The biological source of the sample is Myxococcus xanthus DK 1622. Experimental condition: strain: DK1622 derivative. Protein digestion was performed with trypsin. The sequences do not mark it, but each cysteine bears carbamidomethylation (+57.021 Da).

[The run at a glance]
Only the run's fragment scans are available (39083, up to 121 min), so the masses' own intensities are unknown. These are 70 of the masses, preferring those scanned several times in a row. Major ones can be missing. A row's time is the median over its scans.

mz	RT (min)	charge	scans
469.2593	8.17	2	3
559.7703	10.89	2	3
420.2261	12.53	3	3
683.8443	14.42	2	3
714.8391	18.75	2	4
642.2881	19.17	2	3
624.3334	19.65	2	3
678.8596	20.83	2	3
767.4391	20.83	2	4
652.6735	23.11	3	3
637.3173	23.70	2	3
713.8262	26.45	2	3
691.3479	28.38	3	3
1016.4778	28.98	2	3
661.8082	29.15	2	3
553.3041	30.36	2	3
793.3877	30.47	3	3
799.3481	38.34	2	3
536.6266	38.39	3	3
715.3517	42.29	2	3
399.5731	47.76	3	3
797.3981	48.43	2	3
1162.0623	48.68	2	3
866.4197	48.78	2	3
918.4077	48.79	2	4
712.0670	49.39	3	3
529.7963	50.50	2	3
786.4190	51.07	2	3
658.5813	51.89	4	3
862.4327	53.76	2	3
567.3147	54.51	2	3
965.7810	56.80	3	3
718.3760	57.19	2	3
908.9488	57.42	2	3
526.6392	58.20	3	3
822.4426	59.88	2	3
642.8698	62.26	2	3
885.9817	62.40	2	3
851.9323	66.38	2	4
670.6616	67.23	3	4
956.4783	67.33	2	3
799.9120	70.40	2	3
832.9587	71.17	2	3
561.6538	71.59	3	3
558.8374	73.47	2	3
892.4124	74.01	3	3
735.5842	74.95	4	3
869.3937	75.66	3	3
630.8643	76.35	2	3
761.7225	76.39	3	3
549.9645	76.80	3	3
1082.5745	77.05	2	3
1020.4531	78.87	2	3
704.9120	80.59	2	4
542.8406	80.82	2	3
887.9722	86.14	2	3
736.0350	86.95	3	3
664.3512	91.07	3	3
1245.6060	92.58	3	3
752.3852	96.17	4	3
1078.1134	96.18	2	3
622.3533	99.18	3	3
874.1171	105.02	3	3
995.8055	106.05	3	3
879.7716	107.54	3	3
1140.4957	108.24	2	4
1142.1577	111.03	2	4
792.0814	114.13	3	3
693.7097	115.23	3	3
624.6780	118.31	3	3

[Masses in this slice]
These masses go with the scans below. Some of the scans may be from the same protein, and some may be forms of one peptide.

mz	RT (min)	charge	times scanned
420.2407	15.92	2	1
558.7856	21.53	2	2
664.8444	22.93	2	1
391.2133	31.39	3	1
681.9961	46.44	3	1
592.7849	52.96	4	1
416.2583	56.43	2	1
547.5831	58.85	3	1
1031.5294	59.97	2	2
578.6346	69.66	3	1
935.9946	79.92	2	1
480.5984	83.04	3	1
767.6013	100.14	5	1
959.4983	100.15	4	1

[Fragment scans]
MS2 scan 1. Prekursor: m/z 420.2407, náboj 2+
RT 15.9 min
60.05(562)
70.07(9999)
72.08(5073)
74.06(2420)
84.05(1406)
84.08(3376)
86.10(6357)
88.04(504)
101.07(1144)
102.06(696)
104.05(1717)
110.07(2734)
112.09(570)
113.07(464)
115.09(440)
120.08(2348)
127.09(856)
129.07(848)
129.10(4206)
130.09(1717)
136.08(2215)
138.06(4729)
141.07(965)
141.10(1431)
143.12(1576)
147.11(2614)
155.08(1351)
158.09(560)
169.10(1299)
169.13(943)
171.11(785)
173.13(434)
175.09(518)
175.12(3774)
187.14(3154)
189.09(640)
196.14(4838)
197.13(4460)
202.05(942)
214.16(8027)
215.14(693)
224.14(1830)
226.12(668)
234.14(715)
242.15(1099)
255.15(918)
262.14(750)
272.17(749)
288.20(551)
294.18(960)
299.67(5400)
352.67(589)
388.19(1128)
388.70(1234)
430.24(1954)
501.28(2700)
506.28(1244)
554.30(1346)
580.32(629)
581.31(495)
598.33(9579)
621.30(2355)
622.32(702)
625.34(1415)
Ion assignments:
  175.12 y_1+ +R
  272.17 y_2+ +P
  430.24 y_4+ +GT
  501.28 y_5+ +A
  598.33 y_6+ +P
  299.67 y_6++
  242.15 b_2+ +QL
  158.09 y_1-NH3+
  255.15 y_2-NH3+
  580.32 y_6-H2O+
  581.31 y_6-NH3+
  224.14 b_2-H2O+
  101.07 a_1+
  214.16 a_2+
  129.07 int AG
  141.10 int PA-CO
  169.10 int PA
  226.12 int PAG
  70.07 imm(P)
  74.06 imm(T)
  84.05 imm(Q-NH3)
  86.10 imm(L/I)
  112.09 imm(R-NH3)
Likeliest peptide: QLPAGTPR
ID confidence: 99%
Source protein: WD40-like repeat/amidohydrolase domain protein (MXAN_0075, Q1DG65)

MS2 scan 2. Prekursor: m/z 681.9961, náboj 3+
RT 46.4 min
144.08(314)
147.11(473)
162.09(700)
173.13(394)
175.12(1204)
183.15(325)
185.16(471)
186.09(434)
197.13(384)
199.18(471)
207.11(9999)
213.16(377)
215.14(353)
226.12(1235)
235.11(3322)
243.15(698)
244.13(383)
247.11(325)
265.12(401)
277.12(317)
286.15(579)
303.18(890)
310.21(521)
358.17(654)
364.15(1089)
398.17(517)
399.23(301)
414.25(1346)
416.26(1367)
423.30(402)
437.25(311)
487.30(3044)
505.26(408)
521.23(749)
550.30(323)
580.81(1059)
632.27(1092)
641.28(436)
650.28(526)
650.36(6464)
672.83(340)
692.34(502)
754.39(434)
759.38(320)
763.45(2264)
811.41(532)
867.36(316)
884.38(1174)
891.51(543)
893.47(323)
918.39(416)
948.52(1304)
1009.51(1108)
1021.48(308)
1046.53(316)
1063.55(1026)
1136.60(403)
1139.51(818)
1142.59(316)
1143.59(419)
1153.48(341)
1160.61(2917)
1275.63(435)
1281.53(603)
Ion assignments:
  175.12 y_1+ +R
  303.18 y_2+ +Q
  416.26 y_3+ +I
  487.30 y_4+ +A
  650.36 y_5+ +Y
  763.45 y_6+ +I
  891.51 y_7+ +Q
  948.52 y_8+ +G
  1063.55 y_9+ +N(deam)
  1160.61 y_10+ +P
  580.81 y_10++
  1275.63 y_11+ +D
  235.11 b_2+ +SF
  364.15 b_3+ +E
  884.38 b_7+
  1153.48 b_10+ +PN(deam)G
  1281.53 b_11+ +Q
  641.28 b_11++
  286.15 y_2-NH3+
  399.23 y_3-NH3+
  1046.53 y_9-NH3+
  632.27 b_11-H2O++
  207.11 a_2+
  186.09 int GQ
  243.15 int NK
  244.13 int KD
  277.12 int FE
  358.17 int NKD
  398.17 int PN(deam)GQ
  521.23 int YNKD
Likeliest peptide: SFEYNKDPN(deam)GQIYAIQR
ID confidence: 99%
Source protein: WD40-like repeat/amidohydrolase domain protein (MXAN_0075, Q1DG65)

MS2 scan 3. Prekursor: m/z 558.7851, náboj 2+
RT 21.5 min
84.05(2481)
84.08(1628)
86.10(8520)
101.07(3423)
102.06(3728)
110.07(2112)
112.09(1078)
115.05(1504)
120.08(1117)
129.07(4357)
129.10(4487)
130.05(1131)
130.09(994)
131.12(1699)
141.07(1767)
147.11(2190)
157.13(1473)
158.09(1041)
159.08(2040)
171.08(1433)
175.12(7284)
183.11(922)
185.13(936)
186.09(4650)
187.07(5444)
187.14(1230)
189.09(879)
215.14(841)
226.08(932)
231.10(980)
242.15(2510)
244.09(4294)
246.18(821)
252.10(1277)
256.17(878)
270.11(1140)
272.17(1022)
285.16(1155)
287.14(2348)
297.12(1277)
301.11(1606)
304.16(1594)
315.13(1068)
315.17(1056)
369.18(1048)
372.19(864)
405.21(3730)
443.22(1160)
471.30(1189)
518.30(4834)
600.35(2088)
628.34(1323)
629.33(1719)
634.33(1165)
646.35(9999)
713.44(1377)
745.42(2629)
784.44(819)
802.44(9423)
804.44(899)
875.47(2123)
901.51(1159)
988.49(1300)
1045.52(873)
Ion assignments:
  175.12 y_1+ +R
  304.16 y_2+ +E
  405.21 y_3+ +T
  518.30 y_4+ +L
  646.35 y_5+ +Q
  745.42 y_6+ +V
  802.44 y_7+ +G
  1045.52 y_10+ +GGE
  129.07 b_2+ +AG
  186.09 b_3+ +G
  315.13 b_4+ +E
  287.14 y_2-NH3+
  628.34 y_5-H2O+
  629.33 y_5-NH3+
  315.17 y_5-NH3++
  297.12 b_4-H2O+
  101.07 a_2+
  158.09 a_3+
  115.05 int GG
  159.08 int GE-CO
  187.07 int GE
  187.14 int LT-CO
  215.14 int LT
  226.08 int GGE-H2O
  231.10 int TE
  242.15 int QL
  244.09 int GGE
  285.16 int GVQ
  301.11 int GGEG
  84.05 imm(E-H2O)
  86.10 imm(L/I)
  102.06 imm(E)
  112.09 imm(R-NH3)
Likeliest peptide: AGGEGVQLTER
ID confidence: 99%
Source protein: WD40-like repeat/amidohydrolase domain protein (MXAN_0075, Q1DG65)

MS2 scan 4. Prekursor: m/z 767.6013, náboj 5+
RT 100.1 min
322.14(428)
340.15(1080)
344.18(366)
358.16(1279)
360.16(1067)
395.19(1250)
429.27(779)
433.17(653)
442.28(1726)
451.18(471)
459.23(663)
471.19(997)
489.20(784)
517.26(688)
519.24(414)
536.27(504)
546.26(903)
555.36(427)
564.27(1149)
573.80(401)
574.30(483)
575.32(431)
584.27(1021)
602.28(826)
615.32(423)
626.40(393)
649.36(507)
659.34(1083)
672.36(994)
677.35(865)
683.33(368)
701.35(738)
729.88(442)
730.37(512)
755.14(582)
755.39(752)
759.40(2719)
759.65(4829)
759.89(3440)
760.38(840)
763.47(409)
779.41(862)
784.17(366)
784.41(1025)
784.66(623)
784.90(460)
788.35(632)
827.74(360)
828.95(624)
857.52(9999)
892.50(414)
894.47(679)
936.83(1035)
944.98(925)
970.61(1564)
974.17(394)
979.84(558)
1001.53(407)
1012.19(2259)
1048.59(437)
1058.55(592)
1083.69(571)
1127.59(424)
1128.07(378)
Ion assignments:
  442.28 y_4+
  555.36 y_5+ +I
  626.40 y_6+ +A
  763.47 y_7+ +H
  892.50 y_8+ +E
  1048.59 y_10+ +GV
  575.32 y_11++ +T
  672.36 y_13++ +GH
  729.88 y_14++ +D
  779.41 y_15++ +V
  828.95 y_16++ +V
  894.47 y_17++ +M
  944.98 y_18++ +T
  1001.53 y_19++ +L
  1058.55 y_20++ +N
  936.83 y_27+++
  979.84 y_28+++ +E
  1012.19 y_29+++ +P
  358.16 b_3+ +ELD
  489.20 b_4+ +M
  602.28 b_5+ +L
  701.35 b_6+ +V
  340.15 b_3-H2O+
  471.19 b_4-H2O+
  584.27 b_5-H2O+
  683.33 b_6-H2O+
  360.16 int LDM
  459.23 int DMLV
  730.37 y_14++ isotope
Likeliest peptide: ELDMLVVPEGGSLLQHNLTMVVDGHTGVEHAIPVAR
ID confidence: 99%
Source protein: WD40-like repeat/amidohydrolase domain protein (MXAN_0075, Q1DG65)
Probably co-isolated: GYTELLPPYLVLR [z=2] - b_3+ 322.14, b_4+ 451.18, b_5+ 564.27, b_6+ 677.35, y_7+ 857.52, y_8+ 970.61, y_9+ 1083.69

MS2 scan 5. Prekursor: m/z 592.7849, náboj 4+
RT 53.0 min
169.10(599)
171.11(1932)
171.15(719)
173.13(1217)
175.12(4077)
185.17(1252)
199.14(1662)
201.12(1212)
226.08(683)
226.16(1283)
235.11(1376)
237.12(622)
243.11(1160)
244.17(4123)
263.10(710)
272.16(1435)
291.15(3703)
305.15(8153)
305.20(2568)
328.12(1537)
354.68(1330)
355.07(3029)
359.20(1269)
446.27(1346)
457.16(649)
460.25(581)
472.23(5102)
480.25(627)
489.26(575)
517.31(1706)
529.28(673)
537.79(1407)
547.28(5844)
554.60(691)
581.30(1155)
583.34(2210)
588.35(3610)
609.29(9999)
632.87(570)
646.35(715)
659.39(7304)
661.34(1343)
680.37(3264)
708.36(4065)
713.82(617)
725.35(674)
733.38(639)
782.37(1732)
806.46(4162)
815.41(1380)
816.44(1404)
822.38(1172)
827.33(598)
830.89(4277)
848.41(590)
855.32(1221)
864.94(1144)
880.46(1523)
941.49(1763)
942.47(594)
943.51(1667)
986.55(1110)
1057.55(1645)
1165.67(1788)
Ion assignments:
  175.12 y_1+ +R
  446.27 y_4+ +TVA
  517.31 y_5+ +A
  588.35 y_6+ +A
  659.39 y_7+ +A
  806.46 y_8+ +F
  943.51 y_9+ +H
  1057.55 y_10+ +N
  529.28 y_10++
  782.37 y_14++
  830.89 y_15++ +P
  472.23 b_4+
  609.29 b_5+ +H
  305.15 b_5++
  708.36 b_6+ +V
  354.68 b_6++
  822.38 y_15-NH3++
  581.30 a_5+
  680.37 a_6+
  171.11 int VA
  173.13 int TV-CO
  201.12 int TV
  272.16 int ATV
  328.12 int PDD
  457.16 int PDDE
Likeliest peptide: RPSMHVPDDEFNHFAAATVAR
ID confidence: 99%
Source protein: WD40-like repeat/amidohydrolase domain protein (MXAN_0075, Q1DG65)
Probably co-isolated: FKELFYTDSVSTPSR [z=3] - y_3+ 359.20, y_4+ 460.25, y_5+ 547.28, y_6+ 646.35, y_7+ 733.38, y_8+ 848.41

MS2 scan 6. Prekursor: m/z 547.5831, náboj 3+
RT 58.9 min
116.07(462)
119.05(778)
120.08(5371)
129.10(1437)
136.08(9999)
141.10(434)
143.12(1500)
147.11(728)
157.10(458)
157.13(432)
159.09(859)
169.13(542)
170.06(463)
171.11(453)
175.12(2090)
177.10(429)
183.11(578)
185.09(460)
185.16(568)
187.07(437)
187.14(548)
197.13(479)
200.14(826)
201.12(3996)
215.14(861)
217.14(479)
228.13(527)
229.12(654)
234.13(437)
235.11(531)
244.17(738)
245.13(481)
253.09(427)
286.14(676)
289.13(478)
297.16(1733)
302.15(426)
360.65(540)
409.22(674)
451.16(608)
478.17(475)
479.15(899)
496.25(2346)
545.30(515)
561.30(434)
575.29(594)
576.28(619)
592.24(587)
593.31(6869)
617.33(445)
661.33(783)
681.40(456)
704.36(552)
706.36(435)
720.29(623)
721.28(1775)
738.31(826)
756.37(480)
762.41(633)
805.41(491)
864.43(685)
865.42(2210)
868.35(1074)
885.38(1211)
Ion assignments:
  175.12 y_1+ +R
  409.22 y_3+ +FS
  496.25 y_4+ +S
  593.31 y_5+ +P
  297.16 y_5++
  756.37 y_6+ +Y
  738.31 b_6+
  885.38 b_7+ +F
  245.13 y_2-NH3+
  575.29 y_5-H2O+
  576.28 y_5-NH3+
  478.17 b_4-H2O+
  479.15 b_4-NH3+
  592.24 b_5-NH3+
  720.29 b_6-H2O+
  721.28 b_6-NH3+
  360.65 b_6-H2O++
  868.35 b_7-NH3+
  157.10 int PS-CO
  185.09 int PS
  235.11 int SF
  253.09 int DH
  120.08 imm(F)
  136.08 imm(Y)
Likeliest peptide: QDDHLEFYPSFSR
ID confidence: 99%
Source protein: WD40-like repeat/amidohydrolase domain protein (MXAN_0075, Q1DG65)

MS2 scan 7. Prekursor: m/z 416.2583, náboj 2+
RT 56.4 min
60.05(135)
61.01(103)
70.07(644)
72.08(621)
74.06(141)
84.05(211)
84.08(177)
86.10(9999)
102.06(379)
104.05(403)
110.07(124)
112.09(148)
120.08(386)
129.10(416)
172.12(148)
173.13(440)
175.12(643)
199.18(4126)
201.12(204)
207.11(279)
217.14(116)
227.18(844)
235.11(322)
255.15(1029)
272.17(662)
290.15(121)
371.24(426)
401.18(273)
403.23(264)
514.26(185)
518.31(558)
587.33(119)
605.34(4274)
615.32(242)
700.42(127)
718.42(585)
Ion assignments:
  175.12 y_1+ +R
  272.17 y_2+ +P
  371.24 y_3+ +V
  518.31 y_4+ +F
  605.34 y_5+ +S
  718.42 y_6+ +L
  227.18 b_2+ +LL
  255.15 y_2-NH3+
  587.33 y_5-H2O+
  700.42 y_6-H2O+
  199.18 a_2+
  173.13 int LS-CO
  201.12 int LS
  207.11 int SF-CO
  235.11 int SF
  60.05 imm(S)
  70.07 imm(P)
  72.08 imm(V)
  86.10 imm(L/I)
  112.09 imm(R-NH3)
  120.08 imm(F)
Likeliest peptide: LLSFVPR
ID confidence: 99%
Source protein: WD40-like repeat/amidohydrolase domain protein (MXAN_0075, Q1DG65)

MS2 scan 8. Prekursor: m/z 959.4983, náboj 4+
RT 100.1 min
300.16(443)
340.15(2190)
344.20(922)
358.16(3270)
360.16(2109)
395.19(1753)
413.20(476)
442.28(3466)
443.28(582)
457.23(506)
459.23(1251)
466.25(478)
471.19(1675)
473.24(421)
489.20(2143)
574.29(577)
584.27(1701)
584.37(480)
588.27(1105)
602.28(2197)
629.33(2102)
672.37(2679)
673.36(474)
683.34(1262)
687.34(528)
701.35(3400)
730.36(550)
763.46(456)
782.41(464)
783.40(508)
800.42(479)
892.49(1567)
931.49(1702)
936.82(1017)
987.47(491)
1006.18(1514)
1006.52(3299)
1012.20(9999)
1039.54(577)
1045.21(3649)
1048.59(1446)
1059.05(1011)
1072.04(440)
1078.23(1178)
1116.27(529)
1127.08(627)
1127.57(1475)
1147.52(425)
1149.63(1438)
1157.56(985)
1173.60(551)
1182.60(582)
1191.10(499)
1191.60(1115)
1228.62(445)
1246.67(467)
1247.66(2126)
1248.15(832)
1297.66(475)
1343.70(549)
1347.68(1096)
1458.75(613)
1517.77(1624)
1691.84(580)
Ion assignments:
  442.28 y_4+
  763.46 y_7+ +HAI
  892.49 y_8+ +E
  1048.59 y_10+ +GV
  1149.63 y_11+ +T
  1343.70 y_13+ +GH
  672.37 y_13++
  1458.75 y_14+ +D
  1127.08 y_21++
  1191.10 y_22++ +Q
  1247.66 y_23++ +L
  936.82 y_27+++
  1517.77 y_29++ +PE
  1012.20 y_29+++
  1045.21 y_30+++ +V
  1078.23 y_31+++ +V
  358.16 b_3+ +ELD
  489.20 b_4+ +M
  602.28 b_5+ +L
  701.35 b_6+ +V
  800.42 b_7+ +V
  1182.60 y_22-NH3++
  340.15 b_3-H2O+
  471.19 b_4-H2O+
  584.27 b_5-H2O+
  683.34 b_6-H2O+
  782.41 b_7-H2O+
  574.29 a_5+
  673.36 a_6+
  344.20 int MLV
  360.16 int LDM
  459.23 int DMLV
  473.24 int LDML
  1127.57 y_21++ isotope
  1191.60 y_22++ isotope
Likeliest peptide: ELDMLVVPEGGSLLQHNLTMVVDGHTGVEHAIPVAR picked at isotope +1
ID confidence: 70%
Close rivals: ELDMLVVPEGGSLLQHN(deam)LTMVVDGHTGVEHAIPVAR (confidence 20%)
Source protein: WD40-like repeat/amidohydrolase domain protein (MXAN_0075, Q1DG65)

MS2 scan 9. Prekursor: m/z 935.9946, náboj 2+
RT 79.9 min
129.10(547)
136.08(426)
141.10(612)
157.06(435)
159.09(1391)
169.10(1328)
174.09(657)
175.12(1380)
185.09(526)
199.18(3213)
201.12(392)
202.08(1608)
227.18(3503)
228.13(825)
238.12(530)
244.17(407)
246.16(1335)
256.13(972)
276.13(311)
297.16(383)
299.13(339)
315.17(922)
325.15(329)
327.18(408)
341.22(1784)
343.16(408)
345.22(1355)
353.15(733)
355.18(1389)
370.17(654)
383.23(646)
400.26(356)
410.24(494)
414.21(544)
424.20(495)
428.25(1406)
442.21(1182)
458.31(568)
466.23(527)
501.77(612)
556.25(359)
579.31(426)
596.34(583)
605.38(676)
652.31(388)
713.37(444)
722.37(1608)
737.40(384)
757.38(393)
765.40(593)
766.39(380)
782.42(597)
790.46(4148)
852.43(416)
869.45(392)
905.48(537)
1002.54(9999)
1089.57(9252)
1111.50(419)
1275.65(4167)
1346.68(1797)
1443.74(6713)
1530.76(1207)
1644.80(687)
Ion assignments:
  175.12 y_1+ +R
  246.16 y_2+ +A
  345.22 y_3+ +V
  458.31 y_4+ +I
  605.38 y_5+ +F
  790.46 y_7+ +GQ
  905.48 y_8+ +D
  1002.54 y_9+ +P
  501.77 y_9++
  1089.57 y_10+ +S
  1275.65 y_11+ +W
  1346.68 y_12+ +A
  1443.74 y_13+ +P
  722.37 y_13++
  1530.76 y_14+ +S
  1644.80 y_15+ +N
  227.18 b_2+ +LL
  341.22 b_3+ +N
  428.25 b_4+ +S
  596.34 b_6+ +PA
  782.42 b_7+ +W
  869.45 b_8+ +S
  713.37 y_13-H2O++
  757.38 y_14-NH3++
  410.24 b_4-H2O+
  579.31 b_6-NH3+
  852.43 b_8-NH3+
  199.18 a_2+
  400.26 a_4+
  141.10 int PA-CO
  169.10 int PA
  174.09 int NS-CO
  185.09 int SP
  202.08 int NS
  228.13 int LN
  238.12 int SPA-H2O
  256.13 int SPA
  276.13 int QF
  297.16 int LNS-H2O
  299.13 int NSP
  315.17 int LNS
  355.18 int PAW
  370.17 int NSPA
  442.21 int SPAW
  159.09 imm(W)
Likeliest peptide: LLNSPAWSPDGQFIVAR
ID confidence: 99%
Source protein: WD40-like repeat/amidohydrolase domain protein (MXAN_0075, Q1DG65)

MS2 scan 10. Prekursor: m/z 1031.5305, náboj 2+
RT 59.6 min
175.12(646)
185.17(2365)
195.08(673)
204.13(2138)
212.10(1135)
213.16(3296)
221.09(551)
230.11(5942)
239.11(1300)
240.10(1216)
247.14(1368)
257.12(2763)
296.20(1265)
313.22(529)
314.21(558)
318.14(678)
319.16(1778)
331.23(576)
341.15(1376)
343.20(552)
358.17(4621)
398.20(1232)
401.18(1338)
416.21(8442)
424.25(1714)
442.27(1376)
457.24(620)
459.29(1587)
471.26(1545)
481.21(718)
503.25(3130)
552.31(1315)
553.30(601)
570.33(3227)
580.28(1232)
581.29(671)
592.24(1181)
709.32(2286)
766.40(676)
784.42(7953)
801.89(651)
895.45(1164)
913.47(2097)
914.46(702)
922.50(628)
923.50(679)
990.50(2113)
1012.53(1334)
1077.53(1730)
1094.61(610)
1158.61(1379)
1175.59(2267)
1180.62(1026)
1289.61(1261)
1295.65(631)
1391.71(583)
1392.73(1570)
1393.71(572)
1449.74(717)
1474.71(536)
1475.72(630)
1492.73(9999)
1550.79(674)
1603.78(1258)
Ion assignments:
  204.13 y_2+ +GK
  319.16 y_3+ +D
  416.21 y_4+ +P
  503.25 y_5+ +S
  784.42 y_8+ +PAL
  913.47 y_9+ +E
  457.24 y_9++
  1012.53 y_10+ +V
  1175.59 y_11+ +Y
  1492.73 y_14+ +PGY
  213.16 b_2+ +VL
  314.21 b_3+ +T
  442.27 b_4+ +Q
  570.33 b_5+ +Q
  398.20 y_4-H2O+
  766.40 y_8-H2O+
  895.45 y_9-H2O+
  1474.71 y_14-H2O+
  1475.72 y_14-NH3+
  1603.78 y_15-NH3+
  801.89 y_15-H2O++
  296.20 b_3-H2O+
  424.25 b_4-H2O+
  552.31 b_5-H2O+
  553.30 b_5-NH3+
  185.17 a_2+
  212.10 int TQ-H2O
  221.09 int GY
  230.11 int TQ
  257.12 int QQ
  318.14 int PGY
  343.20 int LTQ
  358.17 int TQQ
  471.26 int LTQQ
  481.21 int PGYY
  580.28 int PGYYV
  581.29 int PALSPD
  709.32 int PGYYVE
Likeliest peptide: VLTQQPGYYVEPALSPDGK
ID confidence: 99%
Source protein: WD40-like repeat/amidohydrolase domain protein (MXAN_0075, Q1DG65)

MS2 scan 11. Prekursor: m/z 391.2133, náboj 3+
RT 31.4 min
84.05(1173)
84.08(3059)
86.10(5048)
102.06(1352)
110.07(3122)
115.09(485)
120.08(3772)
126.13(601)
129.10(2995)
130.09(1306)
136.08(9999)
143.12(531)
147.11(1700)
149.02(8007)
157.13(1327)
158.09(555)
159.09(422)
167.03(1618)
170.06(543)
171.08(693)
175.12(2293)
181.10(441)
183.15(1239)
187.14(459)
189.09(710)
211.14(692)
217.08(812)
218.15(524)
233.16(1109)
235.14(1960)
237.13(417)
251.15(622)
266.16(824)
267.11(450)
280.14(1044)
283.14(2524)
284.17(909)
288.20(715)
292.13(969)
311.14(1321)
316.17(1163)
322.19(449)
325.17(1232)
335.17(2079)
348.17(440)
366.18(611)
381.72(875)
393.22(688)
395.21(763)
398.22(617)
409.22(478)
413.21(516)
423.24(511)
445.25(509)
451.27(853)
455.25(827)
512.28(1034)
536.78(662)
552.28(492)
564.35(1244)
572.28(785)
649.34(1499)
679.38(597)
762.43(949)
Ion assignments:
  147.11 y_1+ +K
  284.17 y_2+ +H
  413.21 y_3+ +E
  512.28 y_4+ +V
  649.34 y_5+ +H
  325.17 y_5++
  762.43 y_6+ +L
  381.72 y_6++
  455.25 y_7++ +F
  536.78 y_8++ +Y
  129.10 y_1-H2O+
  130.09 y_1-NH3+
  266.16 y_2-H2O+
  395.21 y_3-H2O+
  316.17 y_5-H2O++
  235.14 a_2+
  237.13 int HV
  251.15 int LH
  267.11 int EH
  283.14 int YF-CO
  311.14 int YF
  348.17 int HVE-H2O
  366.18 int HVE
  398.22 int FLH
  84.05 imm(E-H2O)
  84.08 imm(K-NH3)
  86.10 imm(L/I)
  102.06 imm(E)
  110.07 imm(H)
  120.08 imm(F)
  136.08 imm(Y)
Likeliest peptide: VYFLHVEHK
ID confidence: 99%
Source protein: WD40-like repeat/amidohydrolase domain protein (MXAN_0075, Q1DG65)

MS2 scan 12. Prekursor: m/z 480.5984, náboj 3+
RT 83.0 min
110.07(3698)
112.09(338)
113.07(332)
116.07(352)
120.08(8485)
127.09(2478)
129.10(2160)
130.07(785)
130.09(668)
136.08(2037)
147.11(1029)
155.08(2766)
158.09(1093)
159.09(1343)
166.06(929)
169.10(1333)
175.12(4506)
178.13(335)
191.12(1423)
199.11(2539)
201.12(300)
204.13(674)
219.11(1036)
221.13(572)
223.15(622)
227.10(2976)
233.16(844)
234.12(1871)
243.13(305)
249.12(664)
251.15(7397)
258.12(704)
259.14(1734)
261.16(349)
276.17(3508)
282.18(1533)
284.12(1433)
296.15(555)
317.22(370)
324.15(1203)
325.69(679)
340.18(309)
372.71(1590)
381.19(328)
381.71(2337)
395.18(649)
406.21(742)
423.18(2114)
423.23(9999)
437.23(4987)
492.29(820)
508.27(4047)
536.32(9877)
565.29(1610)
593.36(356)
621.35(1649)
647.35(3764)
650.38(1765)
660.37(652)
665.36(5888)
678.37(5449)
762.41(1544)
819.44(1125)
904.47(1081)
Ion assignments:
  175.12 y_1+ +R
  276.17 y_2+ +T
  423.23 y_3+ +F
  536.32 y_4+ +L
  665.36 y_5+ +E
  762.41 y_6+ +P
  381.71 y_6++
  819.44 y_7+ +G
  251.15 b_2+ +LH
  437.23 b_3+ +W
  508.27 b_4+ +A
  621.35 b_5+ +L
  678.37 b_6+ +G
  904.47 b_8+ +PE
  158.09 y_1-NH3+
  259.14 y_2-NH3+
  406.21 y_3-NH3+
  647.35 y_5-H2O+
  372.71 y_6-H2O++
  660.37 b_6-H2O+
  223.15 a_2+
  593.36 a_5+
  650.38 a_6+
  127.09 int GP-CO
  155.08 int GP
  199.11 int PE-CO
  221.13 int FT-CO
  227.10 int PE
  233.16 int LF-CO
  243.13 int EL
  249.12 int FT
  258.12 int WA
  261.16 int LF
  284.12 int GPE
  296.15 int HW-CO
  324.15 int HW
  340.18 int PEL
  395.18 int HWA
  110.07 imm(H)
  112.09 imm(R-NH3)
  120.08 imm(F)
  159.09 imm(W)
Likeliest peptide: LHWALGPELFTR
ID confidence: 99%
Source protein: WD40-like repeat/amidohydrolase domain protein (MXAN_0075, Q1DG65)

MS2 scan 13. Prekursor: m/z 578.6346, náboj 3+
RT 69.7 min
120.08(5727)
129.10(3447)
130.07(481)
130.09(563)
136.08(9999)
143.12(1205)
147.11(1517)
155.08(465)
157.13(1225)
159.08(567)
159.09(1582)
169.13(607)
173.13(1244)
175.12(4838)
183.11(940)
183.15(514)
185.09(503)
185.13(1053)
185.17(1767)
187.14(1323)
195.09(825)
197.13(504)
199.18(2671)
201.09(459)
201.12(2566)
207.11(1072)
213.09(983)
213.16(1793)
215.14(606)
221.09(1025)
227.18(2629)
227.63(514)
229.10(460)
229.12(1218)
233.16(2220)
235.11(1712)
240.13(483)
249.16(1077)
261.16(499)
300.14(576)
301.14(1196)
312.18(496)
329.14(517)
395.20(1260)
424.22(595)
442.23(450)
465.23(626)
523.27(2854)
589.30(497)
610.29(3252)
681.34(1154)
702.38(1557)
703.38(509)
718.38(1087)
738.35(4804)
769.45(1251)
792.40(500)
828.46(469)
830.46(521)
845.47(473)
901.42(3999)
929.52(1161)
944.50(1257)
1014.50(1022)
Ion assignments:
  175.12 y_1+ +R
  395.20 y_3+ +GY
  523.27 y_5+ +GA
  610.29 y_6+ +S
  681.34 y_7+ +A
  738.35 y_8+ +G
  901.42 y_9+ +Y
  1014.50 y_10+ +L
  261.16 b_2+ +IF
  589.30 b_6-H2O+
  702.38 b_7-H2O+
  233.16 a_2+
  159.08 int TG
  187.14 int TI-CO
  197.13 int TI-H2O
  199.18 int IL-CO
  207.11 int FS-CO
  215.14 int TI
  221.09 int YG
  227.18 int IL
  235.11 int FS
  120.08 imm(F)
  136.08 imm(Y)
Likeliest peptide: IFSTGTILYGASGAGYR
ID confidence: 99%
Source protein: WD40-like repeat/amidohydrolase domain protein (MXAN_0075, Q1DG65)

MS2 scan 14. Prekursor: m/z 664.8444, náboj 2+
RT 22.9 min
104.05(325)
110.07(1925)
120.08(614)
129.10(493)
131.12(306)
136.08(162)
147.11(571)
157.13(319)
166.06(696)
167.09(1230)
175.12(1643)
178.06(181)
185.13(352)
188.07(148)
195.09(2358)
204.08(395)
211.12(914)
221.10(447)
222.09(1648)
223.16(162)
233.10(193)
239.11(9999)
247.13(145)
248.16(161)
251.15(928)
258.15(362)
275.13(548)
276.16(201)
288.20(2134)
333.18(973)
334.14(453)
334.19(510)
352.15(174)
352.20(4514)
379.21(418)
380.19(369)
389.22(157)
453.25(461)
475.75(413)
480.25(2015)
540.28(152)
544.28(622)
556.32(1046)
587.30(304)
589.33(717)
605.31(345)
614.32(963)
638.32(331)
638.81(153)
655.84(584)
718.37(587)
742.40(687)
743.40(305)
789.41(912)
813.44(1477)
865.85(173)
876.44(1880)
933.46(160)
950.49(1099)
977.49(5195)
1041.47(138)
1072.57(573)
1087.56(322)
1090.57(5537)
Ion assignments:
  175.12 y_1+ +R
  288.20 y_2+ +L
  589.33 y_5+ +ATE
  718.37 y_6+ +E
  789.41 y_7+ +A
  876.44 y_8+ +S
  977.49 y_9+ +T
  1090.57 y_10+ +L
  614.32 y_11++ +H
  239.11 b_2+ +TH
  352.20 b_3+ +L
  453.25 b_4+ +T
  540.28 b_5+ +S
  480.25 y_9-H2O++
  1072.57 y_10-H2O+
  605.31 y_11-H2O++
  221.10 b_2-H2O+
  334.19 b_3-H2O+
  211.12 a_2+
  655.84 parent-H2O++
  223.16 int HL-CO
  251.15 int HL
  110.07 imm(H)
Likeliest peptide: THLTSAEATELR
ID confidence: 99%
Source protein: WD40-like repeat/amidohydrolase domain protein (MXAN_0075, Q1DG65)

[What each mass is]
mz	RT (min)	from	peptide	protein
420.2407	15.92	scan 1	QLPAGTPR	WD40-like repeat/amidohydrolase domain protein (Q1DG65)
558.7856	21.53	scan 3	AGGEGVQLTER	WD40-like repeat/amidohydrolase domain protein (Q1DG65)
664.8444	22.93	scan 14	THLTSAEATELR	WD40-like repeat/amidohydrolase domain protein (Q1DG65)
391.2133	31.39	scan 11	VYFLHVEHK	WD40-like repeat/amidohydrolase domain protein (Q1DG65)
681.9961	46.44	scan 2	SFEYNKDPN(deam)GQIYAIQR	WD40-like repeat/amidohydrolase domain protein (Q1DG65)
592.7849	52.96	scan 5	RPSMHVPDDEFNHFAAATVAR	WD40-like repeat/amidohydrolase domain protein (Q1DG65)
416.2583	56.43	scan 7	LLSFVPR	WD40-like repeat/amidohydrolase domain protein (Q1DG65)
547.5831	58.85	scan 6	QDDHLEFYPSFSR	WD40-like repeat/amidohydrolase domain protein (Q1DG65)
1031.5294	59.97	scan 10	VLTQQPGYYVEPALSPDGK	WD40-like repeat/amidohydrolase domain protein (Q1DG65)
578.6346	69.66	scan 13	IFSTGTILYGASGAGYR	WD40-like repeat/amidohydrolase domain protein (Q1DG65)
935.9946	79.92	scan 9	LLNSPAWSPDGQFIVAR	WD40-like repeat/amidohydrolase domain protein (Q1DG65)
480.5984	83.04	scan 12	LHWALGPELFTR	WD40-like repeat/amidohydrolase domain protein (Q1DG65)
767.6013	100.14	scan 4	ELDMLVVPEGGSLLQHNLTMVVDGHTGVEHAIPVAR	WD40-like repeat/amidohydrolase domain protein (Q1DG65)
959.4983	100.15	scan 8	ELDMLVVPEGGSLLQHNLTMVVDGHTGVEHAIPVAR picked at isotope +1 (uncertain)	WD40-like repeat/amidohydrolase domain protein (Q1DG65)

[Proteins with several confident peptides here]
- Scans 1, 2, 3, 4, 5, 6, 7, 8, 9, 10, 11, 12, 13 and 14: 13 peptides of WD40-like repeat/amidohydrolase domain protein (MXAN_0075, Q1DG65). These scans cover residues 104-120, 140-150, 180-196, 356-363, 368-380, 410-428, 480-488, 508-519, 578-589, 745-761, 805-840, 885-891 and 900-920 of its 1057 residues.